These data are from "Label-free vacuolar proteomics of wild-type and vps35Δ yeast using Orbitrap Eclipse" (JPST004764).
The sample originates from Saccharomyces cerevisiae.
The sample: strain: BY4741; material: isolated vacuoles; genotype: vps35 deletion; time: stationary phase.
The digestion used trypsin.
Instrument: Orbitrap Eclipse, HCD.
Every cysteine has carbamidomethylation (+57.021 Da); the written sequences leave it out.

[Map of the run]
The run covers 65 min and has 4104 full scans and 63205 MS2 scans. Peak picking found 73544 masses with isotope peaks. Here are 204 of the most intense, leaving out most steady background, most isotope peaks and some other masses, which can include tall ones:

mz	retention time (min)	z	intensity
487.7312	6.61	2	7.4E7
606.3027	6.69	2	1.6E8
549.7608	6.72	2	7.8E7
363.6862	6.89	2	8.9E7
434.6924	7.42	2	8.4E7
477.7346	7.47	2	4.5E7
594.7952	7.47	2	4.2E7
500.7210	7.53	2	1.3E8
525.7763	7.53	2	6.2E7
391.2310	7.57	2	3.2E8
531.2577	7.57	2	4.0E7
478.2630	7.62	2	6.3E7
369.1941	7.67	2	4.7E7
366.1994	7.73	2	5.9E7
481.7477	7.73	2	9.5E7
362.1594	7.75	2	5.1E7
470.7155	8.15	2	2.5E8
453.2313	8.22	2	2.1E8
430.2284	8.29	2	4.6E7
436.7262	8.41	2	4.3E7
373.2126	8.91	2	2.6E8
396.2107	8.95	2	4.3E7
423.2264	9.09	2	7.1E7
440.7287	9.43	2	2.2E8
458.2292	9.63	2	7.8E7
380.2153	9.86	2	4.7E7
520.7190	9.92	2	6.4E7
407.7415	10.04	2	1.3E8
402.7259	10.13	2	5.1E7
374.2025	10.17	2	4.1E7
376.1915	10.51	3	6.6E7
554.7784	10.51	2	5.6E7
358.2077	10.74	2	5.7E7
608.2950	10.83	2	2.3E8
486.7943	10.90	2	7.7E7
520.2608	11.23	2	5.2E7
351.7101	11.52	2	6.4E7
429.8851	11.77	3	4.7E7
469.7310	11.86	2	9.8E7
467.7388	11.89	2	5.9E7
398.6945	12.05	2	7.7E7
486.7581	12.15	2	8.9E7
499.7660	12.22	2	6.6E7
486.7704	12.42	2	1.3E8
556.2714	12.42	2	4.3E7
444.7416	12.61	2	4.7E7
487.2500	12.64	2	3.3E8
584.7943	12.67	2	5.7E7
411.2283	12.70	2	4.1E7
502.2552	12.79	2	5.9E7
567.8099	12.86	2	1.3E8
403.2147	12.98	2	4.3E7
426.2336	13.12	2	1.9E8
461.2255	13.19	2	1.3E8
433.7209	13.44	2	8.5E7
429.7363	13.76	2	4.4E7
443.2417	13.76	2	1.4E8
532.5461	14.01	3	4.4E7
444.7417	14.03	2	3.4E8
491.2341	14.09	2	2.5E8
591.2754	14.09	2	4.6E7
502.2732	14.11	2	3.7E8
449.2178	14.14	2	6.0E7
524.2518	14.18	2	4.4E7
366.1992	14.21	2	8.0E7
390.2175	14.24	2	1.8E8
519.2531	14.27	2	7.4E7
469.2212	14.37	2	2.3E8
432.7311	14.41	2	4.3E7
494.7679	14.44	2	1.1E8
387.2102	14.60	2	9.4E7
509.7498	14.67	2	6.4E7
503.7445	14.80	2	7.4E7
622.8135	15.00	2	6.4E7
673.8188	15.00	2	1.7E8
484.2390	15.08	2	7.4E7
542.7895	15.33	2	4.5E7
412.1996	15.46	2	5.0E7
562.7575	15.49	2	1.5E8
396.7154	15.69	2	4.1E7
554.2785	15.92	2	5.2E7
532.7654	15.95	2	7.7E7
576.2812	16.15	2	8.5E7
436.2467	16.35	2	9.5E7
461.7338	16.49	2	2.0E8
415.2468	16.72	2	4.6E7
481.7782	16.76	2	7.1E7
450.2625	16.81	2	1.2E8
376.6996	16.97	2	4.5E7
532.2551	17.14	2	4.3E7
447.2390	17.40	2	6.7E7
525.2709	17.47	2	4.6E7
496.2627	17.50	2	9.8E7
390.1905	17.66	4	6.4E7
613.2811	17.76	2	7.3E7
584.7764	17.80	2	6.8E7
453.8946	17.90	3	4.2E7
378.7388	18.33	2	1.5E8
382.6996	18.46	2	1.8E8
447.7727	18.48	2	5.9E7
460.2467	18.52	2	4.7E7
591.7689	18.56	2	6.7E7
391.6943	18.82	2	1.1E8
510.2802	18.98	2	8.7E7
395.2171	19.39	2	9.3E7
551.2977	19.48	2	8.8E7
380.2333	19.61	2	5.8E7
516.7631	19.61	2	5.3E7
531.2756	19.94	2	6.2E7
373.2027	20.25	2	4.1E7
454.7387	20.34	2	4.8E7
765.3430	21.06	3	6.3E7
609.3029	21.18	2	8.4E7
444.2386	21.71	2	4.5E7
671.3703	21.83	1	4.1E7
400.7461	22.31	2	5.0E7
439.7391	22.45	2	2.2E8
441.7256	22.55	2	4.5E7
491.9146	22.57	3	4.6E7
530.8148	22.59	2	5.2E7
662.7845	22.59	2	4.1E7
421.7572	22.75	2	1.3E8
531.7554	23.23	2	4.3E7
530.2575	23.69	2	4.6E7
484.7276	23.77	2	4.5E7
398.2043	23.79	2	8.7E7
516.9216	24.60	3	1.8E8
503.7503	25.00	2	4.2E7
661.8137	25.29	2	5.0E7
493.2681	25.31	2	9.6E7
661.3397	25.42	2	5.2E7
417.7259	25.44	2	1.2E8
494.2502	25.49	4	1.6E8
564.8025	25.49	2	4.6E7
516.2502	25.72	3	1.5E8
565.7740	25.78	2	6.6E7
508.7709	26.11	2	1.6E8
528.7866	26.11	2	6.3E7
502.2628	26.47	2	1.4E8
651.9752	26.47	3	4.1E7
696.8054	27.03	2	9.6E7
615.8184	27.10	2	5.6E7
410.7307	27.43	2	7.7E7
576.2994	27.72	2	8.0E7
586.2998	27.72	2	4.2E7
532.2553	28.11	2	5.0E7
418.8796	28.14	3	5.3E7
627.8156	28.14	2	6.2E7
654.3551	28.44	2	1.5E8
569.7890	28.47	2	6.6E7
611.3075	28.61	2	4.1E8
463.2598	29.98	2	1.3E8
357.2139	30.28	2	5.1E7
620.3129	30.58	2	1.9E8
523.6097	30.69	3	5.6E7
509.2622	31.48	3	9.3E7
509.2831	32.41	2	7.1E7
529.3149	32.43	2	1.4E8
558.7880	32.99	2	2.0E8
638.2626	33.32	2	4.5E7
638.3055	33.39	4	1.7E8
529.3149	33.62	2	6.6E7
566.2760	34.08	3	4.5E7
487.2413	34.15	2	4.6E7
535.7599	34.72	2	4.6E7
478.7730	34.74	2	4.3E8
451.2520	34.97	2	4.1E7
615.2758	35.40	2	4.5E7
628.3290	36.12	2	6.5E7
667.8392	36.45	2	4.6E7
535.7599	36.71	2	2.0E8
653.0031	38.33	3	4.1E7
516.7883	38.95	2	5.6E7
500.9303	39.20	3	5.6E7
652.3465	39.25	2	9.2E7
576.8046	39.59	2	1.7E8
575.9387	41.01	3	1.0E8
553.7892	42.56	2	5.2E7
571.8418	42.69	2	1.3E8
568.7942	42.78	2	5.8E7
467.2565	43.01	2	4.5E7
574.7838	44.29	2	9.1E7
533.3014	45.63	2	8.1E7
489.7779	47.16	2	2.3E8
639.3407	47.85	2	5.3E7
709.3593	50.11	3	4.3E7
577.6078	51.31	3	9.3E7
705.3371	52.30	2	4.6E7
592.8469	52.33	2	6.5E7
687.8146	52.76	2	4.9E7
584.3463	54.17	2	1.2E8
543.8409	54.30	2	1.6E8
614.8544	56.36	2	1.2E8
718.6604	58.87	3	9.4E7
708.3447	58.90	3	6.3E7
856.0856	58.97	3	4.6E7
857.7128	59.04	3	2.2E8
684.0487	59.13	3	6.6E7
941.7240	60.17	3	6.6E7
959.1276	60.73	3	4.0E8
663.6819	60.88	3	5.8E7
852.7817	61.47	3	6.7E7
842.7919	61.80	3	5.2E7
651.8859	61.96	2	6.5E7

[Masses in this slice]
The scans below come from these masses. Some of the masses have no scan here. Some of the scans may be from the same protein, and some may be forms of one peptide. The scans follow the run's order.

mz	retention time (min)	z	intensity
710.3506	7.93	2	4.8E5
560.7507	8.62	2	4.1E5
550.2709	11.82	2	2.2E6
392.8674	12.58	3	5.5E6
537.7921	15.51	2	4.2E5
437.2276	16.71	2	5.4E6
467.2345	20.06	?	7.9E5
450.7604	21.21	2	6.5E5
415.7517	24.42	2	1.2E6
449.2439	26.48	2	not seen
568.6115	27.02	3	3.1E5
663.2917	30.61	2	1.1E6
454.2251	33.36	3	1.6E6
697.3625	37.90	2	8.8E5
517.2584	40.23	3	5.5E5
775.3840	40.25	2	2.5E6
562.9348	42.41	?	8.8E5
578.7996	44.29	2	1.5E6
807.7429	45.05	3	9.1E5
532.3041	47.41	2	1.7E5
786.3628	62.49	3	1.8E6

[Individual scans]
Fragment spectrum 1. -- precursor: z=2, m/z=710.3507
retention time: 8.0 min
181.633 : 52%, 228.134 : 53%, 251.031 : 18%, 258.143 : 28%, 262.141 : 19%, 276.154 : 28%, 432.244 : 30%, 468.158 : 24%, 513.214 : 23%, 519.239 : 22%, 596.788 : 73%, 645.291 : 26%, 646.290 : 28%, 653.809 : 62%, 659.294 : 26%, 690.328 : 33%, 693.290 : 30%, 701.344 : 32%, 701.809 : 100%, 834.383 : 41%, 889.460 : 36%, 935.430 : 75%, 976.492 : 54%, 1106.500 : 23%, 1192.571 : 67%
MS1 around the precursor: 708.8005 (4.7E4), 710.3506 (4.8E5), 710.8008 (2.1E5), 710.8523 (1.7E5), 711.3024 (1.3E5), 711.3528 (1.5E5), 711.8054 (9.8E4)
Plausible peptides: {"LNSESAKEEGVEK": "99%"}
Fragment ions: 596.788 is y11^2; 1192.571 is y11; 653.809 is y12^2; 976.492 is y9; 228.134 is b2; 889.460 is y8; 690.328 is y6; 701.344 is parent-H2O^2; 432.244 is y4; 258.143 is y2-H2O; 276.154 is y2; 645.291 is y12-NH3^2

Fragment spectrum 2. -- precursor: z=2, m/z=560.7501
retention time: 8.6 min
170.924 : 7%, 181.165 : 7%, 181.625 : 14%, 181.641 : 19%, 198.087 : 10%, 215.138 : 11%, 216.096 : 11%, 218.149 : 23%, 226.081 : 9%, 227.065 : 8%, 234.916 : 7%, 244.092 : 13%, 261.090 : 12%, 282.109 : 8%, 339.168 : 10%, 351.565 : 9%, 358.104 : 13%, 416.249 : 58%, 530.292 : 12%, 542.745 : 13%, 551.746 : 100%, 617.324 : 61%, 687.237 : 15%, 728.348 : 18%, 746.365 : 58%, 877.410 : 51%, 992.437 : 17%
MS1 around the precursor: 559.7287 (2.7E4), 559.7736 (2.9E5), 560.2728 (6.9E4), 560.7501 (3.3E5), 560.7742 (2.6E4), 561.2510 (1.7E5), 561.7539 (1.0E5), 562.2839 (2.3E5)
Plausible peptides: {"QDMESNPTAK": "99%"}
Fragment ions: 551.746 is parent-H2O^2; 617.324 is y6; 746.365 is y7; 416.249 is y4; 877.410 is y8; 218.149 is y2; 992.437 is y9; 687.237 is b6-H2O; 244.092 is b2; 358.104 is b3-NH3; 261.090 is int. ME; 530.292 is y5; 216.096 is a2; 226.081 is b2-H2O; 227.065 is b2-NH3

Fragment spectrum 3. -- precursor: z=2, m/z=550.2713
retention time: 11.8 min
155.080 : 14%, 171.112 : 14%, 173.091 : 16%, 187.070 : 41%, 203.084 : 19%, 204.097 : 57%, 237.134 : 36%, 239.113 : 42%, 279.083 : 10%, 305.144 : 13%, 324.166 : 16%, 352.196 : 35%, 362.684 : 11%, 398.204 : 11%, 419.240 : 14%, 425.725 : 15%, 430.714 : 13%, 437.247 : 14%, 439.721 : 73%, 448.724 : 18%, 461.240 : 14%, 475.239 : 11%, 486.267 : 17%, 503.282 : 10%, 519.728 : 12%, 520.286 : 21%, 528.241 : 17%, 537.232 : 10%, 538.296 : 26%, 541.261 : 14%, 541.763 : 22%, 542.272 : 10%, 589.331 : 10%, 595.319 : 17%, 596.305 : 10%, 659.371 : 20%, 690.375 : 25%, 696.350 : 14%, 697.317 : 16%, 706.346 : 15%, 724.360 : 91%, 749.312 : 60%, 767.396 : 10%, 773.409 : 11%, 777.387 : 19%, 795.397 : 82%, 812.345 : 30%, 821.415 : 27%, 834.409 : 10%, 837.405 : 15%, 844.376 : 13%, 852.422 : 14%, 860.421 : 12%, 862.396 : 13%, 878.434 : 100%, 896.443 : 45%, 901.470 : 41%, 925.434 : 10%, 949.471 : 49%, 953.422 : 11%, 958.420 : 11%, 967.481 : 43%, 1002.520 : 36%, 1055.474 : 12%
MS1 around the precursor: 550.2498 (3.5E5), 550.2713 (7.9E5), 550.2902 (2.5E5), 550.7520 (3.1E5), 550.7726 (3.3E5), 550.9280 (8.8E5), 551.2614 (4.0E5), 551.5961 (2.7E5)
Plausible peptides: no confident match

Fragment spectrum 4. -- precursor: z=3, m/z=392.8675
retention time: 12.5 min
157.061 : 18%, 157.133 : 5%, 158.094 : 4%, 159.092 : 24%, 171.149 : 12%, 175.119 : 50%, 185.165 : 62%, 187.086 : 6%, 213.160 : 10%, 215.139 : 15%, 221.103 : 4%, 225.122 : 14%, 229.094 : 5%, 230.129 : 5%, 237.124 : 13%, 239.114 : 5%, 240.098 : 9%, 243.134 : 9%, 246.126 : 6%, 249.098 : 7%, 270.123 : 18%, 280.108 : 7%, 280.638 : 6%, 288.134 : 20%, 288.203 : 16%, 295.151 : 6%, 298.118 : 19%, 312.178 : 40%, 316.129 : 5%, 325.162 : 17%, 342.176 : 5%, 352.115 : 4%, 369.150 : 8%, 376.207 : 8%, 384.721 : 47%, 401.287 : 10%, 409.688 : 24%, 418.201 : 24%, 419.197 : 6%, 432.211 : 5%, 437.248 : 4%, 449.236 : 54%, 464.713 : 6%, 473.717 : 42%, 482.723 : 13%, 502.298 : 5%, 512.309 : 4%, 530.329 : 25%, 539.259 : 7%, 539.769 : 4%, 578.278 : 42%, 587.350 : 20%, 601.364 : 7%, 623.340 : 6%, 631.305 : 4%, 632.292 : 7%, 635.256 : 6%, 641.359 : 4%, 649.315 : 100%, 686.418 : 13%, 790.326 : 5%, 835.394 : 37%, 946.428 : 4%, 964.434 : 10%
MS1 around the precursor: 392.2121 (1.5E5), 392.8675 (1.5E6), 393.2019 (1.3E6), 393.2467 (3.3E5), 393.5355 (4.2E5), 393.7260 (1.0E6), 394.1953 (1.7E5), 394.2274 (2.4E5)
Plausible peptides: {"VIEWAEHHR": "99%"}
Fragment ions: 649.315 is y5; 185.165 is a2; 449.236 is y3; 175.119 is y1; 473.717 is y7-H2O^2; 578.278 is y4; 312.178 is y2; 835.394 is y6; 409.688 is y6-NH3^2; 159.092 is W immonium; 418.201 is y6^2; 288.134 is int. EW-CO; 298.118 is int. EW-H2O; 325.162 is y5^2; 215.139 is int. IE-CO; 225.122 is y3^2; 482.723 is y7^2; 964.434 is y7; 213.160 is b2; 243.134 is int. IE; 539.259 is y8^2; 632.292 is y5-NH3; 280.638 is y4-H2O^2; 295.151 is y2-NH3; 316.129 is int. EW; 432.211 is y3-NH3; 946.428 is y7-H2O; 631.305 is y5-H2O; 158.094 is y1-NH3

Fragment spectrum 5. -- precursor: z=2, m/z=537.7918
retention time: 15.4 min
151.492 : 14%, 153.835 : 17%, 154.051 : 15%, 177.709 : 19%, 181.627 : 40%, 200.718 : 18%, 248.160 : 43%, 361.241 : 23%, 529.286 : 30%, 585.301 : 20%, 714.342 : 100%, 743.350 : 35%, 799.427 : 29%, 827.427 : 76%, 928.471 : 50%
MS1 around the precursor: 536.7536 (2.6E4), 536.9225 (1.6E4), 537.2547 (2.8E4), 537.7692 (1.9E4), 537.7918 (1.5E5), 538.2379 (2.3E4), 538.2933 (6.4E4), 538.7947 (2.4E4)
Plausible peptides: {"RGLEEELTK": "85%", "none of these": "15%"}
Fragment ions: 714.342 is b6; 827.427 is b7; 928.471 is b8; 248.160 is y2; 529.286 is parent-NH3^2; 799.427 is a7; 361.241 is y3; 585.301 is b5

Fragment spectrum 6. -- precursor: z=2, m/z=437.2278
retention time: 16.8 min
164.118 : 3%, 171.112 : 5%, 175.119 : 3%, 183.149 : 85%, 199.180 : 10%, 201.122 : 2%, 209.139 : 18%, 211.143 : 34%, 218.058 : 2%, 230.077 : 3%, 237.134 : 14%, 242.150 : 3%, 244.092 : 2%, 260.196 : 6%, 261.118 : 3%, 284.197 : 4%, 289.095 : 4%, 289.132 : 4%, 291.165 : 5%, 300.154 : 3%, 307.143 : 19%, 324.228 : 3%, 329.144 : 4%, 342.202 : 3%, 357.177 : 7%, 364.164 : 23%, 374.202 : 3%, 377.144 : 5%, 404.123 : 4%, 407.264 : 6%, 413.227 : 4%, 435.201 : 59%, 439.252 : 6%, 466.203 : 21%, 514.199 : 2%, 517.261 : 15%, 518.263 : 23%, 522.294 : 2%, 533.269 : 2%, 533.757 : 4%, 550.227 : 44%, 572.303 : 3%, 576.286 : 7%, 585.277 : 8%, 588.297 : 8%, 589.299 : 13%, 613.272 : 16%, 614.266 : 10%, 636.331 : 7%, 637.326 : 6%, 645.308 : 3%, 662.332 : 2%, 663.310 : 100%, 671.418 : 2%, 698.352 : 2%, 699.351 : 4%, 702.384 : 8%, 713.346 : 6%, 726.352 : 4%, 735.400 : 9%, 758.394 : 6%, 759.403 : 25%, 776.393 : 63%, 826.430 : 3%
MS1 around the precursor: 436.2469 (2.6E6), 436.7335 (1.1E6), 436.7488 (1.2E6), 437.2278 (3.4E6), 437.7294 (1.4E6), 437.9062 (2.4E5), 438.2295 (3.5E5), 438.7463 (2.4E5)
Plausible peptides: {"PLLDAGCK": "99%"}
Fragment ions: 663.310 is y6; 183.149 is a2; 776.393 is y7; 435.201 is y4; 550.227 is y5; 211.143 is b2; 364.164 is y3; 307.143 is y2; 357.177 is int. LDAG; 439.252 is b4; 289.095 is int. AGC; 289.132 is y2-H2O; 404.123 is int. DAGC; 324.228 is b3; 342.202 is int. LLD; 300.154 is int. LDA; 244.092 is int. DAG; 218.058 is int. GC

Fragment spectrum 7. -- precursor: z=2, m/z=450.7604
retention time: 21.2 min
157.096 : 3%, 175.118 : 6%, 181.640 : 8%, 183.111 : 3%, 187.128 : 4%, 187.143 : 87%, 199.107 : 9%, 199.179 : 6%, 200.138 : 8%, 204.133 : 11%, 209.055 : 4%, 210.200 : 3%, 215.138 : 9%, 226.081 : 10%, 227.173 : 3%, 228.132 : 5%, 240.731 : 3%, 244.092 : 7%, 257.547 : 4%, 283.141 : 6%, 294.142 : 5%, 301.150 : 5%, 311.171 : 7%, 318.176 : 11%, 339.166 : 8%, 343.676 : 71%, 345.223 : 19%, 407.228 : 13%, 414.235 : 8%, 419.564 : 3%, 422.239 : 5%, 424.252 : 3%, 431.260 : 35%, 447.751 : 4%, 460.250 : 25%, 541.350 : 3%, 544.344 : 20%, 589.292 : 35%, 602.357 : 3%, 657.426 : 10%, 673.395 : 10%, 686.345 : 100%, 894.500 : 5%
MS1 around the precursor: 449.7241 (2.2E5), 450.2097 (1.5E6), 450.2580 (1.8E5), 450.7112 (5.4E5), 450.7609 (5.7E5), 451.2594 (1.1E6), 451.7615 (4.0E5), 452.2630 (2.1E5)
Plausible peptides: {"ENLILNGK": "99%"}
Fragment ions: 431.260 is y4; 544.344 is y5; 318.176 is y3; 204.133 is y2; 657.426 is y6; 226.081 is b2-H2O; 414.235 is y4-NH3; 339.166 is b3-H2O; 244.092 is b2; 301.150 is y3-NH3

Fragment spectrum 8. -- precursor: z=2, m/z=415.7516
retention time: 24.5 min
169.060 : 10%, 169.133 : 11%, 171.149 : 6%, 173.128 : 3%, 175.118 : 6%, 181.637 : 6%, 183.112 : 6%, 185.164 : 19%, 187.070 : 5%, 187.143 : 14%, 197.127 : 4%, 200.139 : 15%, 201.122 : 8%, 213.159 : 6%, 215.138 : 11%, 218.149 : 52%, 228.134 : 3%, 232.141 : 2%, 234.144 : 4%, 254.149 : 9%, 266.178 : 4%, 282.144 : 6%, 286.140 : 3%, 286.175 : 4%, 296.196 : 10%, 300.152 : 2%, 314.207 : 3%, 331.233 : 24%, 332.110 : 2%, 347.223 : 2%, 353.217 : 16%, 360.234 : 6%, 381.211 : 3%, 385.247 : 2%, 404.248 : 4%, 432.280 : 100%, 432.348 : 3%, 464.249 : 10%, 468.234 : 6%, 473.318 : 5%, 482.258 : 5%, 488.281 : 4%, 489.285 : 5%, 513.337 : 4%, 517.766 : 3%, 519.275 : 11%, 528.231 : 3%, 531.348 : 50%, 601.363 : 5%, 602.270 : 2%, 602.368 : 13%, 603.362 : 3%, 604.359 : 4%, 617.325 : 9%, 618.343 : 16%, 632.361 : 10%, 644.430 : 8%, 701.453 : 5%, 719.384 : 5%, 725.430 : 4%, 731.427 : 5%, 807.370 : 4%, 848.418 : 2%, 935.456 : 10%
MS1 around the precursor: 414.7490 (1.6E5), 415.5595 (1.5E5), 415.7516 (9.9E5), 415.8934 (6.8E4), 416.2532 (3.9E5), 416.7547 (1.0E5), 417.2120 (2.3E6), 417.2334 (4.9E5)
Plausible peptides: {"EGLVTLAK": "99%"}
Fragment ions: 432.280 is y4; 218.149 is y2; 531.348 is y5; 331.233 is y3; 185.164 is int. LV-CO; 200.139 is y2-H2O; 187.143 is int. TL-CO; 215.138 is int. TL; 169.060 is b2-H2O; 644.430 is y6; 201.122 is y2-NH3; 213.159 is int. LV; 282.144 is b3-H2O; 701.453 is y7; 187.070 is b2; 482.258 is b5-H2O; 286.175 is int. TLA; 513.337 is y5-H2O; 197.127 is int. TL-H2O; 266.178 is y5^2; 314.207 is y3-NH3; 381.211 is b4-H2O; 300.152 is b3

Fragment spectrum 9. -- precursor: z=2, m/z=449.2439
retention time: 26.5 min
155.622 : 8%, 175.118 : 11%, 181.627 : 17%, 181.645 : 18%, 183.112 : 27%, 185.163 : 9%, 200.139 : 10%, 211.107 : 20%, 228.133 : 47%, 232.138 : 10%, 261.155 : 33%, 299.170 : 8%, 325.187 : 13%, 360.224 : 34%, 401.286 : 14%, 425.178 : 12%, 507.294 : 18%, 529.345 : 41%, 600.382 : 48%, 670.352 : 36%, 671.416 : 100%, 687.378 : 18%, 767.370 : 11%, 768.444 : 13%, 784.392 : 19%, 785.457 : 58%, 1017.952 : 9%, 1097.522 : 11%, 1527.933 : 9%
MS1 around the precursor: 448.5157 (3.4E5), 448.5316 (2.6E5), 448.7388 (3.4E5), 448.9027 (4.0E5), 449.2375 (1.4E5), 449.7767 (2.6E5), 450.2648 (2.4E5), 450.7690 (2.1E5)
Plausible peptides: {"LNYFVGGK": "99%"}
Fragment ions: 228.133 is b2; 670.352 is y6; 360.224 is y4; 261.155 is y3; 211.107 is b2-NH3; 784.392 is y7; 507.294 is y5; 425.178 is int. NYF; 767.370 is y7-NH3; 200.139 is a2

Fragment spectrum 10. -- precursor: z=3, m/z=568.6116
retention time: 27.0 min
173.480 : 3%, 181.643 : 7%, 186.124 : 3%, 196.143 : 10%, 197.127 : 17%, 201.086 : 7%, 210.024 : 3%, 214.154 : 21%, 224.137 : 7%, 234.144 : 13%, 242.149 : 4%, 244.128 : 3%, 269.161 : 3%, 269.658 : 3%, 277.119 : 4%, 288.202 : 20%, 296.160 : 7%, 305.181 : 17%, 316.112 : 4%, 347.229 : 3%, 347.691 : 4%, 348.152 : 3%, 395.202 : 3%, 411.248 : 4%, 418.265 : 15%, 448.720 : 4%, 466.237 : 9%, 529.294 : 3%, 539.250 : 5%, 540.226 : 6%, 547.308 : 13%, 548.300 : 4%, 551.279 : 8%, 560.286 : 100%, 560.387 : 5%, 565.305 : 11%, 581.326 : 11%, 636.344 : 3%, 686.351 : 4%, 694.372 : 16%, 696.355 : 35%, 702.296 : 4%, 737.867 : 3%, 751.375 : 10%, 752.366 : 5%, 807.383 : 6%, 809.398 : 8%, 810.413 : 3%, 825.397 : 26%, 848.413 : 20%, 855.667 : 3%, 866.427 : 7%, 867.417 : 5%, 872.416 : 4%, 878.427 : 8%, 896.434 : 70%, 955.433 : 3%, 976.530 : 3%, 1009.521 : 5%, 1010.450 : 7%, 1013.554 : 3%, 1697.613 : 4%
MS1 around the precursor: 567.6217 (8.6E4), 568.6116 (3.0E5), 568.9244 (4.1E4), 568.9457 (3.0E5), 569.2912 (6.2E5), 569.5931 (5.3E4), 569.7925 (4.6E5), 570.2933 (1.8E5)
Plausible peptides: {"AGTHVVADSGDFEAISK": "99%"}
Fragment ions: 848.413 is y8-H2O; 694.372 is y6; 418.265 is y4; 547.308 is y5; 234.144 is y2; 565.305 is b6; 751.375 is b8; 466.237 is b5; 809.398 is y7; 1010.450 is b11; 866.427 is y8; 347.691 is y6^2; 636.344 is b7; 347.229 is y3; 348.152 is int. FEA; 395.202 is int. GTHV; 737.867 is y14^2; 529.294 is y5-H2O

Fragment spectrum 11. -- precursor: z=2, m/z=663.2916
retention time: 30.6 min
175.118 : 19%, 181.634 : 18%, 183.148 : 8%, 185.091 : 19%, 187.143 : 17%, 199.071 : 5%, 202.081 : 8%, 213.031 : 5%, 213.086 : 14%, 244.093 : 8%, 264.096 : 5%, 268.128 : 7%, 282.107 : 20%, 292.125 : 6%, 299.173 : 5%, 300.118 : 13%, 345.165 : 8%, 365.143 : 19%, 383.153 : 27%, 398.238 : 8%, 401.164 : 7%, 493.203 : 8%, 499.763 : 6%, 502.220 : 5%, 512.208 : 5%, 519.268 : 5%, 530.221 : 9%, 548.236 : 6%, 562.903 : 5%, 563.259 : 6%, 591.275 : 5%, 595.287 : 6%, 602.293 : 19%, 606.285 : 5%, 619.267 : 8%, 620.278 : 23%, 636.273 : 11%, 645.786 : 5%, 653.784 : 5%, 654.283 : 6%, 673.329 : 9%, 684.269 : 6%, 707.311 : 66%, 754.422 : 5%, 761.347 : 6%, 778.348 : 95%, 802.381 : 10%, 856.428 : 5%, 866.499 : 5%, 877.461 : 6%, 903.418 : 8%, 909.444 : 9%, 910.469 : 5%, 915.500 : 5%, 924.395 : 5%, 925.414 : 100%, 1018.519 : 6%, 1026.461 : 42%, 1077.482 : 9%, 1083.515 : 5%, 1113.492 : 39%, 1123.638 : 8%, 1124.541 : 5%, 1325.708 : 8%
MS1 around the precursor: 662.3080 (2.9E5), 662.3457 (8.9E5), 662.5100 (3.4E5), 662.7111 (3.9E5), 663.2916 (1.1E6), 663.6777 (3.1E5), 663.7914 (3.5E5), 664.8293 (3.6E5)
Plausible peptides: {"DPSTFASGCLDR": "99%"}
Fragment ions: 925.414 is y8; 778.348 is y7; 707.311 is y6; 1026.461 is y9; 1113.492 is y10; 383.153 is b4-H2O; 620.278 is y5; 282.107 is b3-H2O; 185.091 is a2; 175.118 is y1; 213.086 is b2; 300.118 is b3; 530.221 is b5-H2O; 619.267 is b6; 401.164 is b4; 548.236 is b5; 563.259 is y4; 654.283 is parent-H2O^2; 591.275 is a6

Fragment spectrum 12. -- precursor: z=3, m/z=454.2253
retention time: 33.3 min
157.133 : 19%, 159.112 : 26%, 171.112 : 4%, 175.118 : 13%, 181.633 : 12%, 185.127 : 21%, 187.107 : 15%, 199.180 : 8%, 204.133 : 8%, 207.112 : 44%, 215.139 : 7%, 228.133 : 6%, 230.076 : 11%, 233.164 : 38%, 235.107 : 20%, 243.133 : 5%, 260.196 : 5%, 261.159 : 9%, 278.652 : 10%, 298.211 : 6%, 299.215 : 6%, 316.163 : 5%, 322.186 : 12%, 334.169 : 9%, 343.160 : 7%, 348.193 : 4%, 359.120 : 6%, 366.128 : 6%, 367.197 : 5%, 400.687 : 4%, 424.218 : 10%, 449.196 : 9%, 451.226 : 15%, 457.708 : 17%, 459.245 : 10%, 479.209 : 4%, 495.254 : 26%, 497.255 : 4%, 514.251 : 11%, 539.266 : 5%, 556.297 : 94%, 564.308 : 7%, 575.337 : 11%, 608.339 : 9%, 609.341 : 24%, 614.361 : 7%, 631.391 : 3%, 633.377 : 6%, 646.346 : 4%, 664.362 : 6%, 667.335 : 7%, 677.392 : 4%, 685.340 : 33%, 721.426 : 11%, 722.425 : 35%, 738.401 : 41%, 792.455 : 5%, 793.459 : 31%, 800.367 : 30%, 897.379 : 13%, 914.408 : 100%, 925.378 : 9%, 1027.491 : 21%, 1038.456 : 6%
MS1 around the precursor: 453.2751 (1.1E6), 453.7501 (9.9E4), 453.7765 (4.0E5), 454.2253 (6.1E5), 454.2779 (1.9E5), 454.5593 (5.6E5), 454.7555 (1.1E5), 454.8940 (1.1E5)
Plausible peptides: {"VSFINDEPHFR": "99%"}
Fragment ions: 914.408 is y7; 556.297 is y4; 207.112 is int. SF-CO; 233.164 is int. FI-CO; 685.340 is y5; 800.367 is y6; 159.112 is a2; 1027.491 is y8; 235.107 is int. SF; 457.708 is y7^2; 187.107 is b2; 175.118 is y1; 897.379 is y7-NH3; 322.186 is y2; 230.076 is int. ND; 514.251 is y8^2; 278.652 is y4^2; 459.245 is y3; 449.196 is y7-NH3^2; 334.169 is y5-H2O^2; 261.159 is int. FI; 343.160 is int. IND; 667.335 is y5-H2O; 359.120 is int. NDE; 228.133 is int. IN; 539.266 is y4-NH3; 316.163 is b3-H2O; 400.687 is y6^2; 348.193 is int. SFI

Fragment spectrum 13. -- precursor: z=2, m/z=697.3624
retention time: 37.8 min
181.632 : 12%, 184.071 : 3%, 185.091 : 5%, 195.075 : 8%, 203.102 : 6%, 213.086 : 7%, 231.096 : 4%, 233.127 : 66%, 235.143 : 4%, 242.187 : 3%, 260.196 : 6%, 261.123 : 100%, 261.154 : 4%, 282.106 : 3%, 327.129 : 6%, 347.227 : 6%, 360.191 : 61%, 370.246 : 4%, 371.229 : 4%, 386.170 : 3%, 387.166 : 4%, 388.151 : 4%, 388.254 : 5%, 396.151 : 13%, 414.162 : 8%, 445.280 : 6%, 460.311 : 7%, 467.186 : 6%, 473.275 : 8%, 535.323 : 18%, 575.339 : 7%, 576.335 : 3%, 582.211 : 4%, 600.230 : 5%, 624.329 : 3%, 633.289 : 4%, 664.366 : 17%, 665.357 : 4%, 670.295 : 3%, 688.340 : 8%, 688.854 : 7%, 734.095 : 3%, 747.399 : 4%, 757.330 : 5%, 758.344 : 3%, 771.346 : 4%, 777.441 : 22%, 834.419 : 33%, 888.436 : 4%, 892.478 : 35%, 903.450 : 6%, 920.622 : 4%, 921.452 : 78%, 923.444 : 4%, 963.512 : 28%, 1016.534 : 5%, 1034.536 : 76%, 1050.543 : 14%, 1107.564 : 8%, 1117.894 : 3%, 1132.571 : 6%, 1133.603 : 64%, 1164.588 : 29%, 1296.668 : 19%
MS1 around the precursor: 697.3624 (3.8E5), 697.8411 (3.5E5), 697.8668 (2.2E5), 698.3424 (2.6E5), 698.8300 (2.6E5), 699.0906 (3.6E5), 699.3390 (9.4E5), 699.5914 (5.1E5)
Plausible peptides: {"PYVLSGSDDLTVK": "99%"}
Fragment ions: 261.123 is b2; 921.452 is y9; 1034.536 is y10; 233.127 is a2; 1133.603 is y11; 360.191 is b3; 834.419 is y8; 1296.668 is y12; 473.275 is b4; 460.311 is y4; 575.339 is y5; 688.854 is parent-NH3^2; 347.227 is y3; 445.280 is a4

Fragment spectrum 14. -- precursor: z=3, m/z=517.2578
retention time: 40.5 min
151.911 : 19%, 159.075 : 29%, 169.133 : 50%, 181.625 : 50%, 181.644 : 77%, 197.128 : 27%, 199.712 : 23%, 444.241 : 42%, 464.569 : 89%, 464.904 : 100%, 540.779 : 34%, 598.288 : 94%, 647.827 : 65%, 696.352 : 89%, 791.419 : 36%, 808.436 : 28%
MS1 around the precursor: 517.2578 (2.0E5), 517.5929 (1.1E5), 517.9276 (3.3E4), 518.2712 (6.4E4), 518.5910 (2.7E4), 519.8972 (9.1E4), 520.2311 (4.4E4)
Plausible peptides: {"SAPVDSWDREFLK": "90%"}
Fragment ions: 464.904 is y11^3 isotope; 598.288 is y9^2; 696.352 is y11^2; 464.569 is y11^3; 647.827 is y10^2; 540.779 is y8^2; 159.075 is b2

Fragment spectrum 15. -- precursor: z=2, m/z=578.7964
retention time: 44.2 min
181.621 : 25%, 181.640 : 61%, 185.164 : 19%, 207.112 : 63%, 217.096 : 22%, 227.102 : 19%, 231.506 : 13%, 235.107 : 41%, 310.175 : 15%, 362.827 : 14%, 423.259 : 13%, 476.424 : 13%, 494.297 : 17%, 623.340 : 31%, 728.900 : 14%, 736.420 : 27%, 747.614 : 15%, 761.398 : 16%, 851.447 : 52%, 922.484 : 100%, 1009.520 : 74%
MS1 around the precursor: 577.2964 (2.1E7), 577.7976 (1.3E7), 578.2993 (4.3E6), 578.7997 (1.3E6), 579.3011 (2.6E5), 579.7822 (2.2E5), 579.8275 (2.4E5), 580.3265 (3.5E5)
Plausible peptides: {"FSADIEALYK": "99%"}
Fragment ions: 922.484 is y8; 1009.520 is y9; 207.112 is a2; 851.447 is y7; 235.107 is b2; 623.340 is y5; 736.420 is y6; 217.096 is b2-H2O; 494.297 is y4; 310.175 is y2; 423.259 is y3

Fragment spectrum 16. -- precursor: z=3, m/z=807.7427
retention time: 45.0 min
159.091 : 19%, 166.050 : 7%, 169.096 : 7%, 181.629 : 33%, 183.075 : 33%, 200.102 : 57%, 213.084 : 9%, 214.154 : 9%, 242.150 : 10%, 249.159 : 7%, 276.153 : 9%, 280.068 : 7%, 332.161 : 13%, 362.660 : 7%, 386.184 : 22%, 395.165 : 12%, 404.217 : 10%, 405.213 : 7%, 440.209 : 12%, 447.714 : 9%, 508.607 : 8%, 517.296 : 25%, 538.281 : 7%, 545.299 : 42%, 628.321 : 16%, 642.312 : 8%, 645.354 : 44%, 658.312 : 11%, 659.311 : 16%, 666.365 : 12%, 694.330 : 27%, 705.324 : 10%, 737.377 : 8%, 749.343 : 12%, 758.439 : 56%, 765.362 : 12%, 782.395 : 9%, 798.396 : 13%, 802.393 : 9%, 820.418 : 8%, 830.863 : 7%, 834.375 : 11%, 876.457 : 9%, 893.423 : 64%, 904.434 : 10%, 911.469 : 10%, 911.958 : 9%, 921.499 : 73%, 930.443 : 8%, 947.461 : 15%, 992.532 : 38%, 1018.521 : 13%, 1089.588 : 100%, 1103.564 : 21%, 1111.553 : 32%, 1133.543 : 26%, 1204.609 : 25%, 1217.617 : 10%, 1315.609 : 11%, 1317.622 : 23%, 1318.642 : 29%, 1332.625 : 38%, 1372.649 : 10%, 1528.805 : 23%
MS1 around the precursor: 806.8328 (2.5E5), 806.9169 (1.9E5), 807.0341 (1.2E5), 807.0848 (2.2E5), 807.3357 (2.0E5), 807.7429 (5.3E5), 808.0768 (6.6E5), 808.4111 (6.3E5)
Plausible peptides: unassigned

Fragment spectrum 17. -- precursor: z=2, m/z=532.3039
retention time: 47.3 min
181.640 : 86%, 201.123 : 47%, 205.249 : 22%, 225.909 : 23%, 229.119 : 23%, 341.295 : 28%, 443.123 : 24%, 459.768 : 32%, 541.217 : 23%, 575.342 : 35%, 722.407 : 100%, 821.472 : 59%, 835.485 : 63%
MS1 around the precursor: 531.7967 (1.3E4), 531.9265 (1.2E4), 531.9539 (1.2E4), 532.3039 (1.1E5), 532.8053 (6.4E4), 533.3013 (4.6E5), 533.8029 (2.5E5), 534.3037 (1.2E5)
Plausible peptides: {"EVIFTDVLK": "90%"}
Fragment ions: 722.407 is y6; 835.485 is y7; 201.123 is a2; 575.342 is y5; 229.119 is b2

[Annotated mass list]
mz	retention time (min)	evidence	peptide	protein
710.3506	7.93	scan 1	LNSESAKEEGVEK	NQM1
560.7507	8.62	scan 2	QDMESNPTAK	DCS1
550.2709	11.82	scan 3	no label	-
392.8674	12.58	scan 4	VIEWAEHHR	SKP1
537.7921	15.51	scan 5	RGLEEELTK	DCS1
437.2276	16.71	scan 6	PLLDAGCK	SKP1
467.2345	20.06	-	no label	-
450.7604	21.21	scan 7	ENLILNGK	SEC27
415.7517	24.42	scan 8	EGLVTLAK	SEC27
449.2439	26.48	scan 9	LNYFVGGK	SEC27
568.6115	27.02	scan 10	AGTHVVADSGDFEAISK	NQM1
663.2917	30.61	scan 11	DPSTFASGCLDR	SEC27
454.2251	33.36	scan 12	VSFINDEPHFR	NQM1
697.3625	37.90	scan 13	PYVLSGSDDLTVK	SEC27
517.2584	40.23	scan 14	SAPVDSWDREFLK	SKP1
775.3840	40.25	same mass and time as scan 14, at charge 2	SAPVDSWDREFLK	SKP1
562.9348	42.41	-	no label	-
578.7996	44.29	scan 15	FSADIEALYK	NQM1
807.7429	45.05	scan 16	no label	-
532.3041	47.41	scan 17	EVIFTDVLK	MCD1
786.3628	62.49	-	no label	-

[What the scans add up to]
- Scans 1, 10, 12 and 15: 4 peptides of Transaldolase NQM1 (NQM1, P53228). These scans cover residues 22-38, 275-298 and 318-327 of its 333 residues.
- Scans 2 and 5: 2 peptides of m7GpppX diphosphatase (DCS1, Q06151). These scans cover residues 103-112 and 324-332 of its 350 residues.
- Scans 4, 6 and 14: 3 peptides of Suppressor of kinetochore protein 1 (SKP1, P52286). These scans cover residues 90-98, 113-125 and 145-152 of its 194 residues.
- Scans 7, 8, 9, 11 and 13: 5 peptides of Coatomer subunit beta' (SEC27, P41811). These scans cover residues 110-122, 152-163, 555-562, 724-731 and 791-798 of its 889 residues.